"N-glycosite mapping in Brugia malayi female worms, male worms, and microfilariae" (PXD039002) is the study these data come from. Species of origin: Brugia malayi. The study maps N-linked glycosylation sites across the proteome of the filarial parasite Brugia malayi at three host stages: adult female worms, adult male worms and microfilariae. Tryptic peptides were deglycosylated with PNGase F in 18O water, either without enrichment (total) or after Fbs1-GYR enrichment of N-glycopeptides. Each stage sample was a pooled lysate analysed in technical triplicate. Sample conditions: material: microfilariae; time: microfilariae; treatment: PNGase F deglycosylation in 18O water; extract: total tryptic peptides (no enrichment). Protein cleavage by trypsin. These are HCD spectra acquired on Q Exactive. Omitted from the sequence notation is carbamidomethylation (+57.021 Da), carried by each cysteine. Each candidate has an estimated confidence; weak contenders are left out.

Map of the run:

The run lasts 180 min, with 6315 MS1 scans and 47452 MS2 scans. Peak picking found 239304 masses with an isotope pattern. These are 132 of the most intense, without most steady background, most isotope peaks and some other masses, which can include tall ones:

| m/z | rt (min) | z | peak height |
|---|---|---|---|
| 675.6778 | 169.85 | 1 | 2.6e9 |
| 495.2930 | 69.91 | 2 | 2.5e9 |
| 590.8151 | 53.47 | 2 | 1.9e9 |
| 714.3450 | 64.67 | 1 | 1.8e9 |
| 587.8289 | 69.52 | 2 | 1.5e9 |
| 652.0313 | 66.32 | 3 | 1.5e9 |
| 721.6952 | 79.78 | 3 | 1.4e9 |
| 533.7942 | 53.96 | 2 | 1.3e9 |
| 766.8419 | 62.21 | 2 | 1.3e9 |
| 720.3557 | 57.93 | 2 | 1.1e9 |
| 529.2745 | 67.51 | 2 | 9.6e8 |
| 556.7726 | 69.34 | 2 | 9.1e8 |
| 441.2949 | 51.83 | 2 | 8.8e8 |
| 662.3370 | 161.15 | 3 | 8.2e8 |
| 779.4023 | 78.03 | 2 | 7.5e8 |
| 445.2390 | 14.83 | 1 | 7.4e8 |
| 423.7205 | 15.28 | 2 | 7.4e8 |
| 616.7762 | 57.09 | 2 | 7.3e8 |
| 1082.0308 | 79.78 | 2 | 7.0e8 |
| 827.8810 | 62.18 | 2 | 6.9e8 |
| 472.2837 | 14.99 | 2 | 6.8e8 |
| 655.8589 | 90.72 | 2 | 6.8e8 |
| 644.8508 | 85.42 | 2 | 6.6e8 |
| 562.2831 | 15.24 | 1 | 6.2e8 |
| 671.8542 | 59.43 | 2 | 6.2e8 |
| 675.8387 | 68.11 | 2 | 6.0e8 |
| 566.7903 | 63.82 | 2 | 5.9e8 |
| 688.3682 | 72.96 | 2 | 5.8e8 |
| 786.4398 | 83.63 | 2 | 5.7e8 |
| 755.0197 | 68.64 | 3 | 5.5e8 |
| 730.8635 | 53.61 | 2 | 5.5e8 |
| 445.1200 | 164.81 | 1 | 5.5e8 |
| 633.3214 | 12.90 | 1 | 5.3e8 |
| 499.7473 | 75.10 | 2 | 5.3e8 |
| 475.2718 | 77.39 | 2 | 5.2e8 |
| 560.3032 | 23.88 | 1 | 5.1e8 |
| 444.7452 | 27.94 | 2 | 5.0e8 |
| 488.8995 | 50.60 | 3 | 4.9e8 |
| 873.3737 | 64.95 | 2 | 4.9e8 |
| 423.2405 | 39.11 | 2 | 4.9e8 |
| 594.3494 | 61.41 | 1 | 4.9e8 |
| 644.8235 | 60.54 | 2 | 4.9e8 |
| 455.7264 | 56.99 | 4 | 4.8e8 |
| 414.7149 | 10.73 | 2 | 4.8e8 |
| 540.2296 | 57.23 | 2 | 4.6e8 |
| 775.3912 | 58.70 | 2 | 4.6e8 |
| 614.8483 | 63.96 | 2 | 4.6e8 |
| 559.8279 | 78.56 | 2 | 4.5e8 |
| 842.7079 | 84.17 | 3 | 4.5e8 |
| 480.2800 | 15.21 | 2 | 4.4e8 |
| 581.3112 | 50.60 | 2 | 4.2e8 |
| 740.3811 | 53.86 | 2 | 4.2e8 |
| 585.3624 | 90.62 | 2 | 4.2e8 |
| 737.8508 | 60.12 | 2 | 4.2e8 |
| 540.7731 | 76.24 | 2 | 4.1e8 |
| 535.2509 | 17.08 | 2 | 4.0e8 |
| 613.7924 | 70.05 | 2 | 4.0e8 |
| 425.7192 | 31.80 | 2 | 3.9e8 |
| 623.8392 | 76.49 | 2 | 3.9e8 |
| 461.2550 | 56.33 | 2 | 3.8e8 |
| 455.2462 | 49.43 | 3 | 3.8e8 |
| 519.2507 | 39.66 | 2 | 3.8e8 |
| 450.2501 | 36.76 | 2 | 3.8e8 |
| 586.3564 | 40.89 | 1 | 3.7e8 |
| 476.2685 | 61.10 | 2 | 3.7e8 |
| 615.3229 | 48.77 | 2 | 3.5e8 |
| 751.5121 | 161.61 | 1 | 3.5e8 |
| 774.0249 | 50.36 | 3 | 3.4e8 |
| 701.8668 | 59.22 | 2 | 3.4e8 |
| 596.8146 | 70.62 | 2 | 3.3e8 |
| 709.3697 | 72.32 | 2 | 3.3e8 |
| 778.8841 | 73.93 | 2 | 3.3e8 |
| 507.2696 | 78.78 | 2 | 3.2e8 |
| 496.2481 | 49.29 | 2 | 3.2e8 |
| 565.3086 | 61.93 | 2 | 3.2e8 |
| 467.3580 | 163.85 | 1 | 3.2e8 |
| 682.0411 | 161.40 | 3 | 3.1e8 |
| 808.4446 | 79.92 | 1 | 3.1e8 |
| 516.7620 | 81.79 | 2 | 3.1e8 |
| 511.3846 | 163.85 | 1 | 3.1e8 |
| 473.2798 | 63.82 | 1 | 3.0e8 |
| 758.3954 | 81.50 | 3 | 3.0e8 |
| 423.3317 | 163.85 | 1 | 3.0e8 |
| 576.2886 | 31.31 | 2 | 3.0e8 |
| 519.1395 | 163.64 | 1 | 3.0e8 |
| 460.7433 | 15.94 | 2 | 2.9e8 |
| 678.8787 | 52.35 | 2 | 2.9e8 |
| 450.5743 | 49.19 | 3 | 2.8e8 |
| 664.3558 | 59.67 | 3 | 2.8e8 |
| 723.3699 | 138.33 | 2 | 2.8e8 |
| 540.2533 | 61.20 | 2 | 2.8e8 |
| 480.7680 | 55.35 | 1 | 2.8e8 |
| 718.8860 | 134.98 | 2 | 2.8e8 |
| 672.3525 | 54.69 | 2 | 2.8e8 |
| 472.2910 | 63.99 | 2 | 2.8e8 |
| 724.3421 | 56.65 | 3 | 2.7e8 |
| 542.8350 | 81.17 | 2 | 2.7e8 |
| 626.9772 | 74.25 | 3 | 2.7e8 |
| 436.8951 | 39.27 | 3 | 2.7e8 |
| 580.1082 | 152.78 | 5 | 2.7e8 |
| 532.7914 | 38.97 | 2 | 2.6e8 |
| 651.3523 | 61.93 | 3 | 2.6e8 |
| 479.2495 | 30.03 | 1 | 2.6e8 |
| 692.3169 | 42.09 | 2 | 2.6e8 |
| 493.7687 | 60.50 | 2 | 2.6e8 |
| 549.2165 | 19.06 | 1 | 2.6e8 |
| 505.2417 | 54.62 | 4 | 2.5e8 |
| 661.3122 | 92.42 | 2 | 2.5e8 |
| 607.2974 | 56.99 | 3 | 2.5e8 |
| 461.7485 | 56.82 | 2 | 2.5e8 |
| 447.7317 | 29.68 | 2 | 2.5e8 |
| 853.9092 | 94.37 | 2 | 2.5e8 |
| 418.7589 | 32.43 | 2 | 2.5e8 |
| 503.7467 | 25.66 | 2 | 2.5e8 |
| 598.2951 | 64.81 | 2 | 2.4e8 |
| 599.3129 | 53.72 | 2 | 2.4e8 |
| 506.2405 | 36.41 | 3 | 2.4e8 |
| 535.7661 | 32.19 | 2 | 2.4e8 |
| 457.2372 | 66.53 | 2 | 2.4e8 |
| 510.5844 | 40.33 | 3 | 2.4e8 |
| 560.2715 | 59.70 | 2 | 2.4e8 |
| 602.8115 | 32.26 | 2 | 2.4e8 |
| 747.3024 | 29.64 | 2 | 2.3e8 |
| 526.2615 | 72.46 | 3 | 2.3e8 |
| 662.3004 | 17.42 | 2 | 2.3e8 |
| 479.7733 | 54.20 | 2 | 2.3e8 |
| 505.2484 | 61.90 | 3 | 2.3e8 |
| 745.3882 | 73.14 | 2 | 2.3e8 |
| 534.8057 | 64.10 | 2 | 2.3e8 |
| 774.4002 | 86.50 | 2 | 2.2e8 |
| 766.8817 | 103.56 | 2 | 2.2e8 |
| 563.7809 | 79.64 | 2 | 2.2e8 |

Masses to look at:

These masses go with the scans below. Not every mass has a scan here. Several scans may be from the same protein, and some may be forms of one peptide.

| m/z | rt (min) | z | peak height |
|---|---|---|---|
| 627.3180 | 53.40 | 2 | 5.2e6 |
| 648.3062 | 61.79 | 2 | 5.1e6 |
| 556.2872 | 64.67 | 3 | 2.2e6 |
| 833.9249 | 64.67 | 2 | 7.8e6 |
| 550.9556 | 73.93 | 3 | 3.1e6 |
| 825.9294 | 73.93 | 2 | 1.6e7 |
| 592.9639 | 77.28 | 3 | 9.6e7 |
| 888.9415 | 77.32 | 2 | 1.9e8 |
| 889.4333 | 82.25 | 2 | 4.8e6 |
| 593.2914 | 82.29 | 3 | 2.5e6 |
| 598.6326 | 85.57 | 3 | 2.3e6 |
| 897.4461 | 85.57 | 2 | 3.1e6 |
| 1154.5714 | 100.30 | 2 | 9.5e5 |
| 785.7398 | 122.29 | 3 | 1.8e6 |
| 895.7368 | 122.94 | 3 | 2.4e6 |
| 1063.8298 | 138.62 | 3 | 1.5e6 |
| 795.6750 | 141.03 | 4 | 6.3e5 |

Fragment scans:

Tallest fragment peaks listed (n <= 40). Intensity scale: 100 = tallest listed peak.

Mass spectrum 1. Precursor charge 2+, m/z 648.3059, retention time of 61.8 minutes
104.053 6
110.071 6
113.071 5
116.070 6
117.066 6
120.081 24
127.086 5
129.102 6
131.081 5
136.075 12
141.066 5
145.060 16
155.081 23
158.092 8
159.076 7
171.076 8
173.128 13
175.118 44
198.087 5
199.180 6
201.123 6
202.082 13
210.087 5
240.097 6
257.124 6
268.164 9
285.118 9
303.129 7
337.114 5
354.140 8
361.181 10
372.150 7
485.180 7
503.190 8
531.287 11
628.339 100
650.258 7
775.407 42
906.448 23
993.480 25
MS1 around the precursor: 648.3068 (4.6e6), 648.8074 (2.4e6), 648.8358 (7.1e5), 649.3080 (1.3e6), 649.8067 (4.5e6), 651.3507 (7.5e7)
Potential peptides:
1. SGGTSMFPGIADR | 99%
From: a variant or close relative of Actin 1, putative (Bm9237, A0A1P6C3D2)
Labelled peaks: imm M 104.05 | a2+ 117.07 | imm F 120.08 | int(PG-CO) 127.09 | int(GT-CO) 131.08 | int(GT-H2O) 141.07 | b2+ 145.06 | int(PG) 155.08 | y1-NH3+ 158.09 | int(GT) 159.08 | y1+ 175.12 | b3+ 202.08 | int(PGI) 268.16 | b4-H2O+ 285.12 | b4+ 303.13 | y3+ 361.18 | b5-H2O+ 372.15 | b6-H2O+ 503.19 | y5+ 531.29 | y6+ 628.34 | b7-H2O+ 650.26 | y7+ 775.41 | y8+ 906.45 | y9+ 993.48

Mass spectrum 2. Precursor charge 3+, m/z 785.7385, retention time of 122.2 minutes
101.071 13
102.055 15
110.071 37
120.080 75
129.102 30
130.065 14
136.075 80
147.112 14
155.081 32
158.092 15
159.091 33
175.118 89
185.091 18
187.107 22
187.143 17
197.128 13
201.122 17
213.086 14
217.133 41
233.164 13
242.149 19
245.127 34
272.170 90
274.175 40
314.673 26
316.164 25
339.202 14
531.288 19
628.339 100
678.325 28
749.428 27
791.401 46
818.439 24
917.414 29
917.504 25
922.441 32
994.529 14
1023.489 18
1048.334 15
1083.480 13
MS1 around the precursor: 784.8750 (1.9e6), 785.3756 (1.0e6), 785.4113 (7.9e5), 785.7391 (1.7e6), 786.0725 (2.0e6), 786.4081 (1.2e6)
Potential peptides:
1. KDLYANIVLSGGTTMYPGIADR | 90%
From: Actin 1, putative (Bm9237, A0A1P6C3D2)
Labelled peaks: imm Y 136.08 | y1-NH3+ 158.09 | y1+ 175.12 | int(GIA) 242.15 | y6++ 314.67 | b3-H2O+ 339.20 | y5+ 531.29 | y6+ 628.34 | y7+ 791.40 | b7+ 818.44 | b8+ 917.50 | y8+ 922.44 | y9+ 1023.49

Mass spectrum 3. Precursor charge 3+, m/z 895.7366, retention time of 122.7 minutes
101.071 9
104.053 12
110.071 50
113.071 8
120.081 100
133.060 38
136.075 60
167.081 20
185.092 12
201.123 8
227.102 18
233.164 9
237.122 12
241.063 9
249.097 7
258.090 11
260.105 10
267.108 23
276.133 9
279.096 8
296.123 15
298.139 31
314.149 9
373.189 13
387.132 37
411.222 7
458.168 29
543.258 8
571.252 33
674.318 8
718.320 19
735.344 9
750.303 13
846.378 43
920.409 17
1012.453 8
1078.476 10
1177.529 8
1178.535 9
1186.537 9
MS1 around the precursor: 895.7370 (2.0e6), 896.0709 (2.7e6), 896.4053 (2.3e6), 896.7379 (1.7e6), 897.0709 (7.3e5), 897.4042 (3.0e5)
Potential peptides:
1. CPEALFQPSFLGMESAGIHESTYN | 99%
From: Actin 1, putative (Bm9237, A0A1P6C3D2)
Labelled peaks: imm Q 101.07 | imm M 104.05 | imm H 110.07 | imm F 120.08 | y1+ 133.06 | imm Y 136.08 | int(PS-H2O) 167.08 | int(PS) 185.09 | int(PE) 227.10 | int(HE-H2O) 249.10 | b2+ 258.09 | int(HE) 267.11 | int(FQ) 276.13 | y2-NH3+ 279.10 | y2+ 296.12 | int(PEA) 298.14 | int(FQP) 373.19 | b3+ 387.13 | int(PEAL) 411.22 | b4+ 458.17 | a5+ 543.26 | b5+ 571.25 | b6+ 718.32 | y6+ 750.30 | b7+ 846.38 | y8+ 920.41 | b9-H2O+ 1012.45 | y10+ 1078.48 | b10+ 1177.53 | b10+ 13C 1178.54 | b22-H2O++ 1186.54

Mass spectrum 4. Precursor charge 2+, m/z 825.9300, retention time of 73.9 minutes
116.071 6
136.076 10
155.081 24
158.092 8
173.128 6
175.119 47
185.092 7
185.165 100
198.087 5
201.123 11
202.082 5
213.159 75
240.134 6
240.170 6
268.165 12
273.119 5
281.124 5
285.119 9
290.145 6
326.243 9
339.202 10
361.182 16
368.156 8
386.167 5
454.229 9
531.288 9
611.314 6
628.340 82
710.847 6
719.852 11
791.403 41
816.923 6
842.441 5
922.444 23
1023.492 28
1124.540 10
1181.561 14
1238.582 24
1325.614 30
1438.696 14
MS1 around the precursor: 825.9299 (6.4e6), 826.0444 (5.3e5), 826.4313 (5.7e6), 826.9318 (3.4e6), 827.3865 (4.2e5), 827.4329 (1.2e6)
Compared with scan 2, this peptide measures about 704.35 Da lighter. Shared peaks include scan 2's y1+, y5+, y6+, y7+, y8+ and y9+. Shifted by that mass: scan 2's b8+ to 213.16 (b2+ here).
Potential peptides:
1. IVLSGGTTMYPGIADR | 99%
From: Actin 1, putative (Bm9237, A0A1P6C3D2)
Labelled peaks: imm Y 136.08 | int(PG) 155.08 | y1-NH3+ 158.09 | int(LS-CO) 173.13 | y1+ 175.12 | a2+ 185.17 | int(LS) 201.12 | int(SGG) 202.08 | b2+ 213.16 | int(PGI) 268.17 | y2-NH3+ 273.12 | y2+ 290.15 | b3+ 326.24 | int(PGIA) 339.20 | y3+ 361.18 | int(PGIAD) 454.23 | y5+ 531.29 | y6-NH3+ 611.31 | y6+ 628.34 | y14-H2O++ 710.85 | y14++ 719.85 | y7+ 791.40 | precursor-H2O++ 816.92 | b9-H2O+ 842.44 | y8+ 922.44 | y9+ 1023.49 | y10+ 1124.54 | y11+ 1181.56 | y12+ 1238.58 | y13+ 1325.61 | y14+ 1438.70

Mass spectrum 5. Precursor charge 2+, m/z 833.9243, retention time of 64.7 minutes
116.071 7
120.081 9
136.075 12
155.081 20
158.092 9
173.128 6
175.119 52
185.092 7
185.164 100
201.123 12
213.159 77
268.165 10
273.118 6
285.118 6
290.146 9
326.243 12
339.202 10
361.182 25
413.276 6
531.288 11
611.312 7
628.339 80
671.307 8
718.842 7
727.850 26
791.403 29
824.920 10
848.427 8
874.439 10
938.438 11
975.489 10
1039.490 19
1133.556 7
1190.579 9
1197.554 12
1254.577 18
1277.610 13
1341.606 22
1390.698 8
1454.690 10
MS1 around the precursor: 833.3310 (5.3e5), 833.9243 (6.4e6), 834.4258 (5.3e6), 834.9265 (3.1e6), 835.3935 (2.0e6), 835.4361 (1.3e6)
Relative to scan 4, this peptide measures about 15.99 Da heavier. Recurring here: that scan's b2+, b3+, y1+, y2+, y3+, y5+, y6+ and y7+. Shifted by that mass: that scan's y8+ to 938.44, y9+ to 1039.49, y11+ to 1197.55, y12+ to 1254.58, y13+ to 1341.61.
Potential peptides:
1. IVLSGGTTM[Oxidation]YPGIADR | 99%
From: Actin 1, putative (Bm9237, A0A1P6C3D2)
Labelled peaks: imm Y 136.08 | int(PG) 155.08 | y1-NH3+ 158.09 | int(LS-CO) 173.13 | y1+ 175.12 | a2+ 185.16 | int(LS) 201.12 | b2+ 213.16 | int(PGI) 268.17 | y2-NH3+ 273.12 | y2+ 290.15 | b3+ 326.24 | int(PGIA) 339.20 | y3+ 361.18 | b4+ 413.28 | y5+ 531.29 | y6-NH3+ 611.31 | y6+ 628.34 | y13++ 671.31 | y14-H2O++ 718.84 | y14++ 727.85 | y7+ 791.40 | precursor-H2O++ 824.92 | y8-CH4SO+ 874.44 | y8+ 938.44 | y9-CH4SO+ 975.49 | y9+ 1039.49 | y11-CH4SO+ 1133.56 | y12-CH4SO+ 1190.58 | y11+ 1197.55 | y12+ 1254.58 | y13-CH4SO+ 1277.61 | y13+ 1341.61 | y14-CH4SO+ 1390.70 | y14+ 1454.69

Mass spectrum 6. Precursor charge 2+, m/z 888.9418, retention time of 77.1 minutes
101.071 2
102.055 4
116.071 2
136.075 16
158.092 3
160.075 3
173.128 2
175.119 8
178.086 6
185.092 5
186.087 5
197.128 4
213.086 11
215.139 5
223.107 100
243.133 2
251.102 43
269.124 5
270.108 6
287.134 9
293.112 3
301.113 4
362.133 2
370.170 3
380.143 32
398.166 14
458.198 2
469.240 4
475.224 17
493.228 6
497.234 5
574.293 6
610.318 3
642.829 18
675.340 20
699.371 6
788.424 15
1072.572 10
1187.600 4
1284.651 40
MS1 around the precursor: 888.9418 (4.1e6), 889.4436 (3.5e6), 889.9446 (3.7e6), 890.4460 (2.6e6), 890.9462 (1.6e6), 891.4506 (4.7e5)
Potential peptides:
1. SYELPDGQVITVGNER | 99%
From: Actin 1, putative (Bm9237, A0A1P6C3D2)
Labelled peaks: imm Q 101.07 | imm E 102.06 | imm Y 136.08 | y1-NH3+ 158.09 | y1+ 175.12 | int(PD-CO) 185.09 | int(GQ) 186.09 | int(IT-H2O) 197.13 | int(PD) 213.09 | int(IT) 215.14 | a2+ 223.11 | int(EL) 243.13 | b2+ 251.10 | int(PDG) 270.11 | y2-NH3+ 287.13 | int(YE) 293.11 | int(DGQ) 301.11 | b3-H2O+ 362.13 | b3+ 380.14 | int(PDGQ) 398.17 | y4-NH3+ 458.20 | y4+ 475.22 | b4+ 493.23 | int(PDGQV) 497.23 | y5+ 574.29 | int(PDGQVI) 610.32 | y12++ 642.83 | y6+ 675.34 | y13++ 699.37 | y7+ 788.42 | y10+ 1072.57 | y11+ 1187.60 | y12+ 1284.65

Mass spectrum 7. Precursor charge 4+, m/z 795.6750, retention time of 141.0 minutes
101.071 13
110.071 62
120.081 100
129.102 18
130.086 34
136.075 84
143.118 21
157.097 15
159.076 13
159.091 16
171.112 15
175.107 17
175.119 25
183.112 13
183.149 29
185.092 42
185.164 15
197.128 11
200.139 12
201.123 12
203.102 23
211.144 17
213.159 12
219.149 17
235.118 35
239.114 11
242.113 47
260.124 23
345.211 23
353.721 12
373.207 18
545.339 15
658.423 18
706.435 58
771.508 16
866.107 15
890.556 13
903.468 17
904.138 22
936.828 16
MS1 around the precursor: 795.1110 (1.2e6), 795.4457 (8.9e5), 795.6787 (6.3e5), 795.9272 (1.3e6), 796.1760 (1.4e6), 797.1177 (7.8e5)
Potential peptides:
1. TTGIVLDTGDGVTHTVPIYEGYALPHAILR | 60%
2. other | 40%
From: a variant or close relative of Actin 1, putative (Bm9237, A0A1P6C3D2), if the peptide is right
Labelled peaks: imm H 110.07 | int(GV-CO) 129.10 | imm Y 136.08 | int(GI-CO) 143.12 | int(GV) 157.10 | int(TG) 159.08 | int(GI) 171.11 | a2+ 175.11 | y1+ 175.12 | int(VT-H2O) 183.11 | int(PI-CO) 183.15 | b2-H2O+ 185.09 | int(IV-CO) 185.16 | int(VP) 197.13 | int(VT) 201.12 | b2+ 203.10 | int(PI) 211.14 | int(IV) 213.16 | int(PH) 235.12 | int(TH) 239.11 | b3-H2O+ 242.11 | b3+ 260.12 | y6-NH3++ 345.21 | y6++ 353.72 | b4+ 373.21 | y6+ 706.44 | y8+ 890.56

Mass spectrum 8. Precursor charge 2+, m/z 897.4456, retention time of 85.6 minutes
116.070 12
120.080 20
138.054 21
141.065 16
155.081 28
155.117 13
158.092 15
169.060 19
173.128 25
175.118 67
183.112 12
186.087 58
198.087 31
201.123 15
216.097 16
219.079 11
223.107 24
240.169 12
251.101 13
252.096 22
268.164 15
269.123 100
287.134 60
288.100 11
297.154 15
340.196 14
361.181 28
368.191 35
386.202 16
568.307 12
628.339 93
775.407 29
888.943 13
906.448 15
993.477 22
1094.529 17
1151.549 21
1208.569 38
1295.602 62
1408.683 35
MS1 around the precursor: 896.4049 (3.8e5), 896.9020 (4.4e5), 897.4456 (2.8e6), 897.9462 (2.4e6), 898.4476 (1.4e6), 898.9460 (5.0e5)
Against scan 1, the neutral mass is about 498.28 Da heavier. Shared peaks include scan 1's y1+, y3+, y6+, y7+, y8+ and y9+.
Potential peptides:
1. ANTVLSGGTSMFPGIADR | 99%
From: a variant or close relative of Actin 1, putative (Bm9237, A0A1P6C3D2)
Labelled peaks: imm F 120.08 | int(PG) 155.08 | a2+ 158.09 | b2-NH3+ 169.06 | int(TV-CO) 173.13 | y1+ 175.12 | int(TV-H2O) 183.11 | b2+ 186.09 | int(NT-H2O) 198.09 | int(TV) 201.12 | int(NT) 216.10 | int(SM) 219.08 | int(PGI) 268.16 | b3-H2O+ 269.12 | b3+ 287.13 | y3+ 361.18 | b4-H2O+ 368.19 | b4+ 386.20 | b6-H2O+ 568.31 | y6+ 628.34 | y7+ 775.41 | y8+ 906.45 | y9+ 993.48 | y10+ 1094.53 | y11+ 1151.55 | y12+ 1208.57 | y13+ 1295.60 | y14+ 1408.68

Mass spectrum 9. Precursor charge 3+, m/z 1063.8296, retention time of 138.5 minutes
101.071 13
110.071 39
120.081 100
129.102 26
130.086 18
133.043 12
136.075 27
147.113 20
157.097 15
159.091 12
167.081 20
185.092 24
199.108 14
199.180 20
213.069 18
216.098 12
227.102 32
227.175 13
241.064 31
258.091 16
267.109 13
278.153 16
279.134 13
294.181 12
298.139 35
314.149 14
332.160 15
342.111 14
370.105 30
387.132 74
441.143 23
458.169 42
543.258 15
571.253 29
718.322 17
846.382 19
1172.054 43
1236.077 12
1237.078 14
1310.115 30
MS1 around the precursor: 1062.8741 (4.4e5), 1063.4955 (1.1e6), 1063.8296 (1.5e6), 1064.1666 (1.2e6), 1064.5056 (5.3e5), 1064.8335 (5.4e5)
Potential peptides:
1. CPEALFQPSFLGMESTGIHETTYNSIMK at M+1 | 90%
From: a variant or close relative of Actin 1, putative (Bm9237, A0A1P6C3D2)
Labelled peaks: imm Q 101.07 | imm H 110.07 | imm F 120.08 | y1-H2O+ 129.10 | y1-NH3+ 130.09 | a1+ 133.04 | imm Y 136.08 | y1+ 147.11 | int(PS-CO) 157.10 | int(PS-H2O) 167.08 | int(PS) 185.09 | int(PE-CO) 199.11 | int(PE) 227.10 | b2+ 258.09 | int(HE) 267.11 | y2+ 278.15 | int(PEA) 298.14 | int(PSF-H2O) 314.15 | int(PSF) 332.16 | b3+ 387.13 | b4+ 458.17 | a5+ 543.26 | b5+ 571.25 | b6+ 718.32 | b7+ 846.38 | y21++ 1172.05 | y22++ 1236.08

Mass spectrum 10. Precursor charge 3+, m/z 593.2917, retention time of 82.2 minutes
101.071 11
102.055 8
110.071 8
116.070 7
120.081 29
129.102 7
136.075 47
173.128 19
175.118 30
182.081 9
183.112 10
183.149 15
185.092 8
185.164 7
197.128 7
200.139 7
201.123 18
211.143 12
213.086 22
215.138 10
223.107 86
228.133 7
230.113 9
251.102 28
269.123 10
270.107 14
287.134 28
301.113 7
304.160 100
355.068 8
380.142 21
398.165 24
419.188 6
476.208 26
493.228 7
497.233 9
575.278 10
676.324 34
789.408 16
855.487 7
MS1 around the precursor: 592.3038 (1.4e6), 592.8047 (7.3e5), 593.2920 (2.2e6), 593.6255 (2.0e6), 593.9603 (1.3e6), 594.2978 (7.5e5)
Against scan 6, this peptide measures about 0.98 Da heavier. Recurring here: that scan's b2+, b3+, b4+ and y1+. Shifted by that mass: scan 6's y4+ to 476.21, y5+ to 575.28, y6+ to 676.32, y7+ to 789.41.
Potential peptides:
1. SYELPDGQVITVGN[Deamidated]ER | 99%
From: Actin 1, putative (Bm9237, A0A1P6C3D2)
Labelled peaks: imm Q 101.07 | imm E 102.06 | imm Y 136.08 | int(TV-CO) 173.13 | y1+ 175.12 | int(TV-H2O) 183.11 | int(LP-CO) 183.15 | int(PD-CO) 185.09 | int(IT-H2O) 197.13 | int(QV-CO) 200.14 | int(TV) 201.12 | int(LP) 211.14 | int(PD) 213.09 | int(IT) 215.14 | a2+ 223.11 | int(QV) 228.13 | b2+ 251.10 | int(PDG) 270.11 | y2-NH3+ 287.13 | int(DGQ) 301.11 | y2+ 304.16 | b3+ 380.14 | int(PDGQ) 398.17 | y3+ 419.19 | y4+ 476.21 | b4+ 493.23 | int(PDGQV) 497.23 | y5+ 575.28 | y6+ 676.32 | y7+ 789.41

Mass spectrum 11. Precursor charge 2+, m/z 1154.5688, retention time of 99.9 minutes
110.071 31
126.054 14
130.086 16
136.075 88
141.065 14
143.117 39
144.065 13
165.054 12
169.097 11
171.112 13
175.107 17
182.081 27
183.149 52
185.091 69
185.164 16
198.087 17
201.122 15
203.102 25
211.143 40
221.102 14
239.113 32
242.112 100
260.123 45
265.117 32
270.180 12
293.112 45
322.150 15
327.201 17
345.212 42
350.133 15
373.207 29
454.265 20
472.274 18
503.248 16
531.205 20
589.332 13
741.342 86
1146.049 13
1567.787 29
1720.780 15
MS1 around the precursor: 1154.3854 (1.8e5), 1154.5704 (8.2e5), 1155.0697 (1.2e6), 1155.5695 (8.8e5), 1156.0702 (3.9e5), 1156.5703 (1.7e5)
Potential peptides:
1. TTGIVLDTGDGVTHTVPIYEGY | 90%
From: a variant or close relative of Actin 1, putative (Bm9237, A0A1P6C3D2)
Labelled peaks: imm H 110.07 | imm Y 136.08 | int(GI-CO) 143.12 | int(GI) 171.11 | a2+ 175.11 | y1+ 182.08 | int(PI-CO) 183.15 | b2-H2O+ 185.09 | int(VT) 201.12 | b2+ 203.10 | int(PI) 211.14 | int(TH-H2O) 221.10 | int(TH) 239.11 | b3-H2O+ 242.11 | b3+ 260.12 | int(YE-CO) 265.12 | int(GIV) 270.18 | int(YE) 293.11 | a4+ 345.21 | y3-H2O+ 350.13 | b4+ 373.21 | b5-H2O+ 454.27 | b5+ 472.27 | int(PIYE) 503.25 | y4+ 531.21 | y6+ 741.34 | precursor-NH3++ 1146.05 | b16+ 1567.79

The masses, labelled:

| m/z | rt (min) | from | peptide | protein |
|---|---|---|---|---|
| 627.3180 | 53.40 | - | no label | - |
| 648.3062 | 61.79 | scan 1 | SGGTSMFPGIADR | a variant or close relative of Actin 1, putative (A0A1P6C3D2) |
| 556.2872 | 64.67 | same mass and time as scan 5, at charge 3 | IVLSGGTTM[Oxidation]YPGIADR | Actin 1, putative (A0A1P6C3D2) |
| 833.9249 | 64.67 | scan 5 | IVLSGGTTM[Oxidation]YPGIADR | Actin 1, putative (A0A1P6C3D2) |
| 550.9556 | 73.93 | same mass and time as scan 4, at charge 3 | IVLSGGTTMYPGIADR | Actin 1, putative (A0A1P6C3D2) |
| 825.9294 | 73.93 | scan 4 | IVLSGGTTMYPGIADR | Actin 1, putative (A0A1P6C3D2) |
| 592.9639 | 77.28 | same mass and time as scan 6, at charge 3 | SYELPDGQVITVGNER | Actin 1, putative (A0A1P6C3D2) |
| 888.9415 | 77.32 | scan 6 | SYELPDGQVITVGNER | Actin 1, putative (A0A1P6C3D2) |
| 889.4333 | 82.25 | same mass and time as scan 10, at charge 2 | SYELPDGQVITVGN[Deamidated]ER | Actin 1, putative (A0A1P6C3D2) |
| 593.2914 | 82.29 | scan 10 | SYELPDGQVITVGN[Deamidated]ER | Actin 1, putative (A0A1P6C3D2) |
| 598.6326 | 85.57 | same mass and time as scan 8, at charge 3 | ANTVLSGGTSMFPGIADR | a variant or close relative of Actin 1, putative (A0A1P6C3D2) |
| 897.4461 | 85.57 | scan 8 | ANTVLSGGTSMFPGIADR | a variant or close relative of Actin 1, putative (A0A1P6C3D2) |
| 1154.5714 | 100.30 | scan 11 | TTGIVLDTGDGVTHTVPIYEGY | a variant or close relative of Actin 1, putative (A0A1P6C3D2) |
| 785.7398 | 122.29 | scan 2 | KDLYANIVLSGGTTMYPGIADR | Actin 1, putative (A0A1P6C3D2) |
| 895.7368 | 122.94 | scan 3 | CPEALFQPSFLGMESAGIHESTYN | Actin 1, putative (A0A1P6C3D2) |
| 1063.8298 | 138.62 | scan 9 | CPEALFQPSFLGMESTGIHETTYNSIMK at M+1 | a variant or close relative of Actin 1, putative (A0A1P6C3D2) |
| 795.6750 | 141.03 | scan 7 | TTGIVLDTGDGVTHTVPIYEGYALPHAILR (uncertain) | a variant or close relative of Actin 1, putative (A0A1P6C3D2), if the peptide is right |

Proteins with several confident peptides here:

- Scans 1, 2, 3, 4, 5, 6, 8, 9, 10 and 11: 8 peptides of Actin 1, putative (Bm9237, A0A1P6C3D2) or of its close relatives. Scan 7 may belong here too.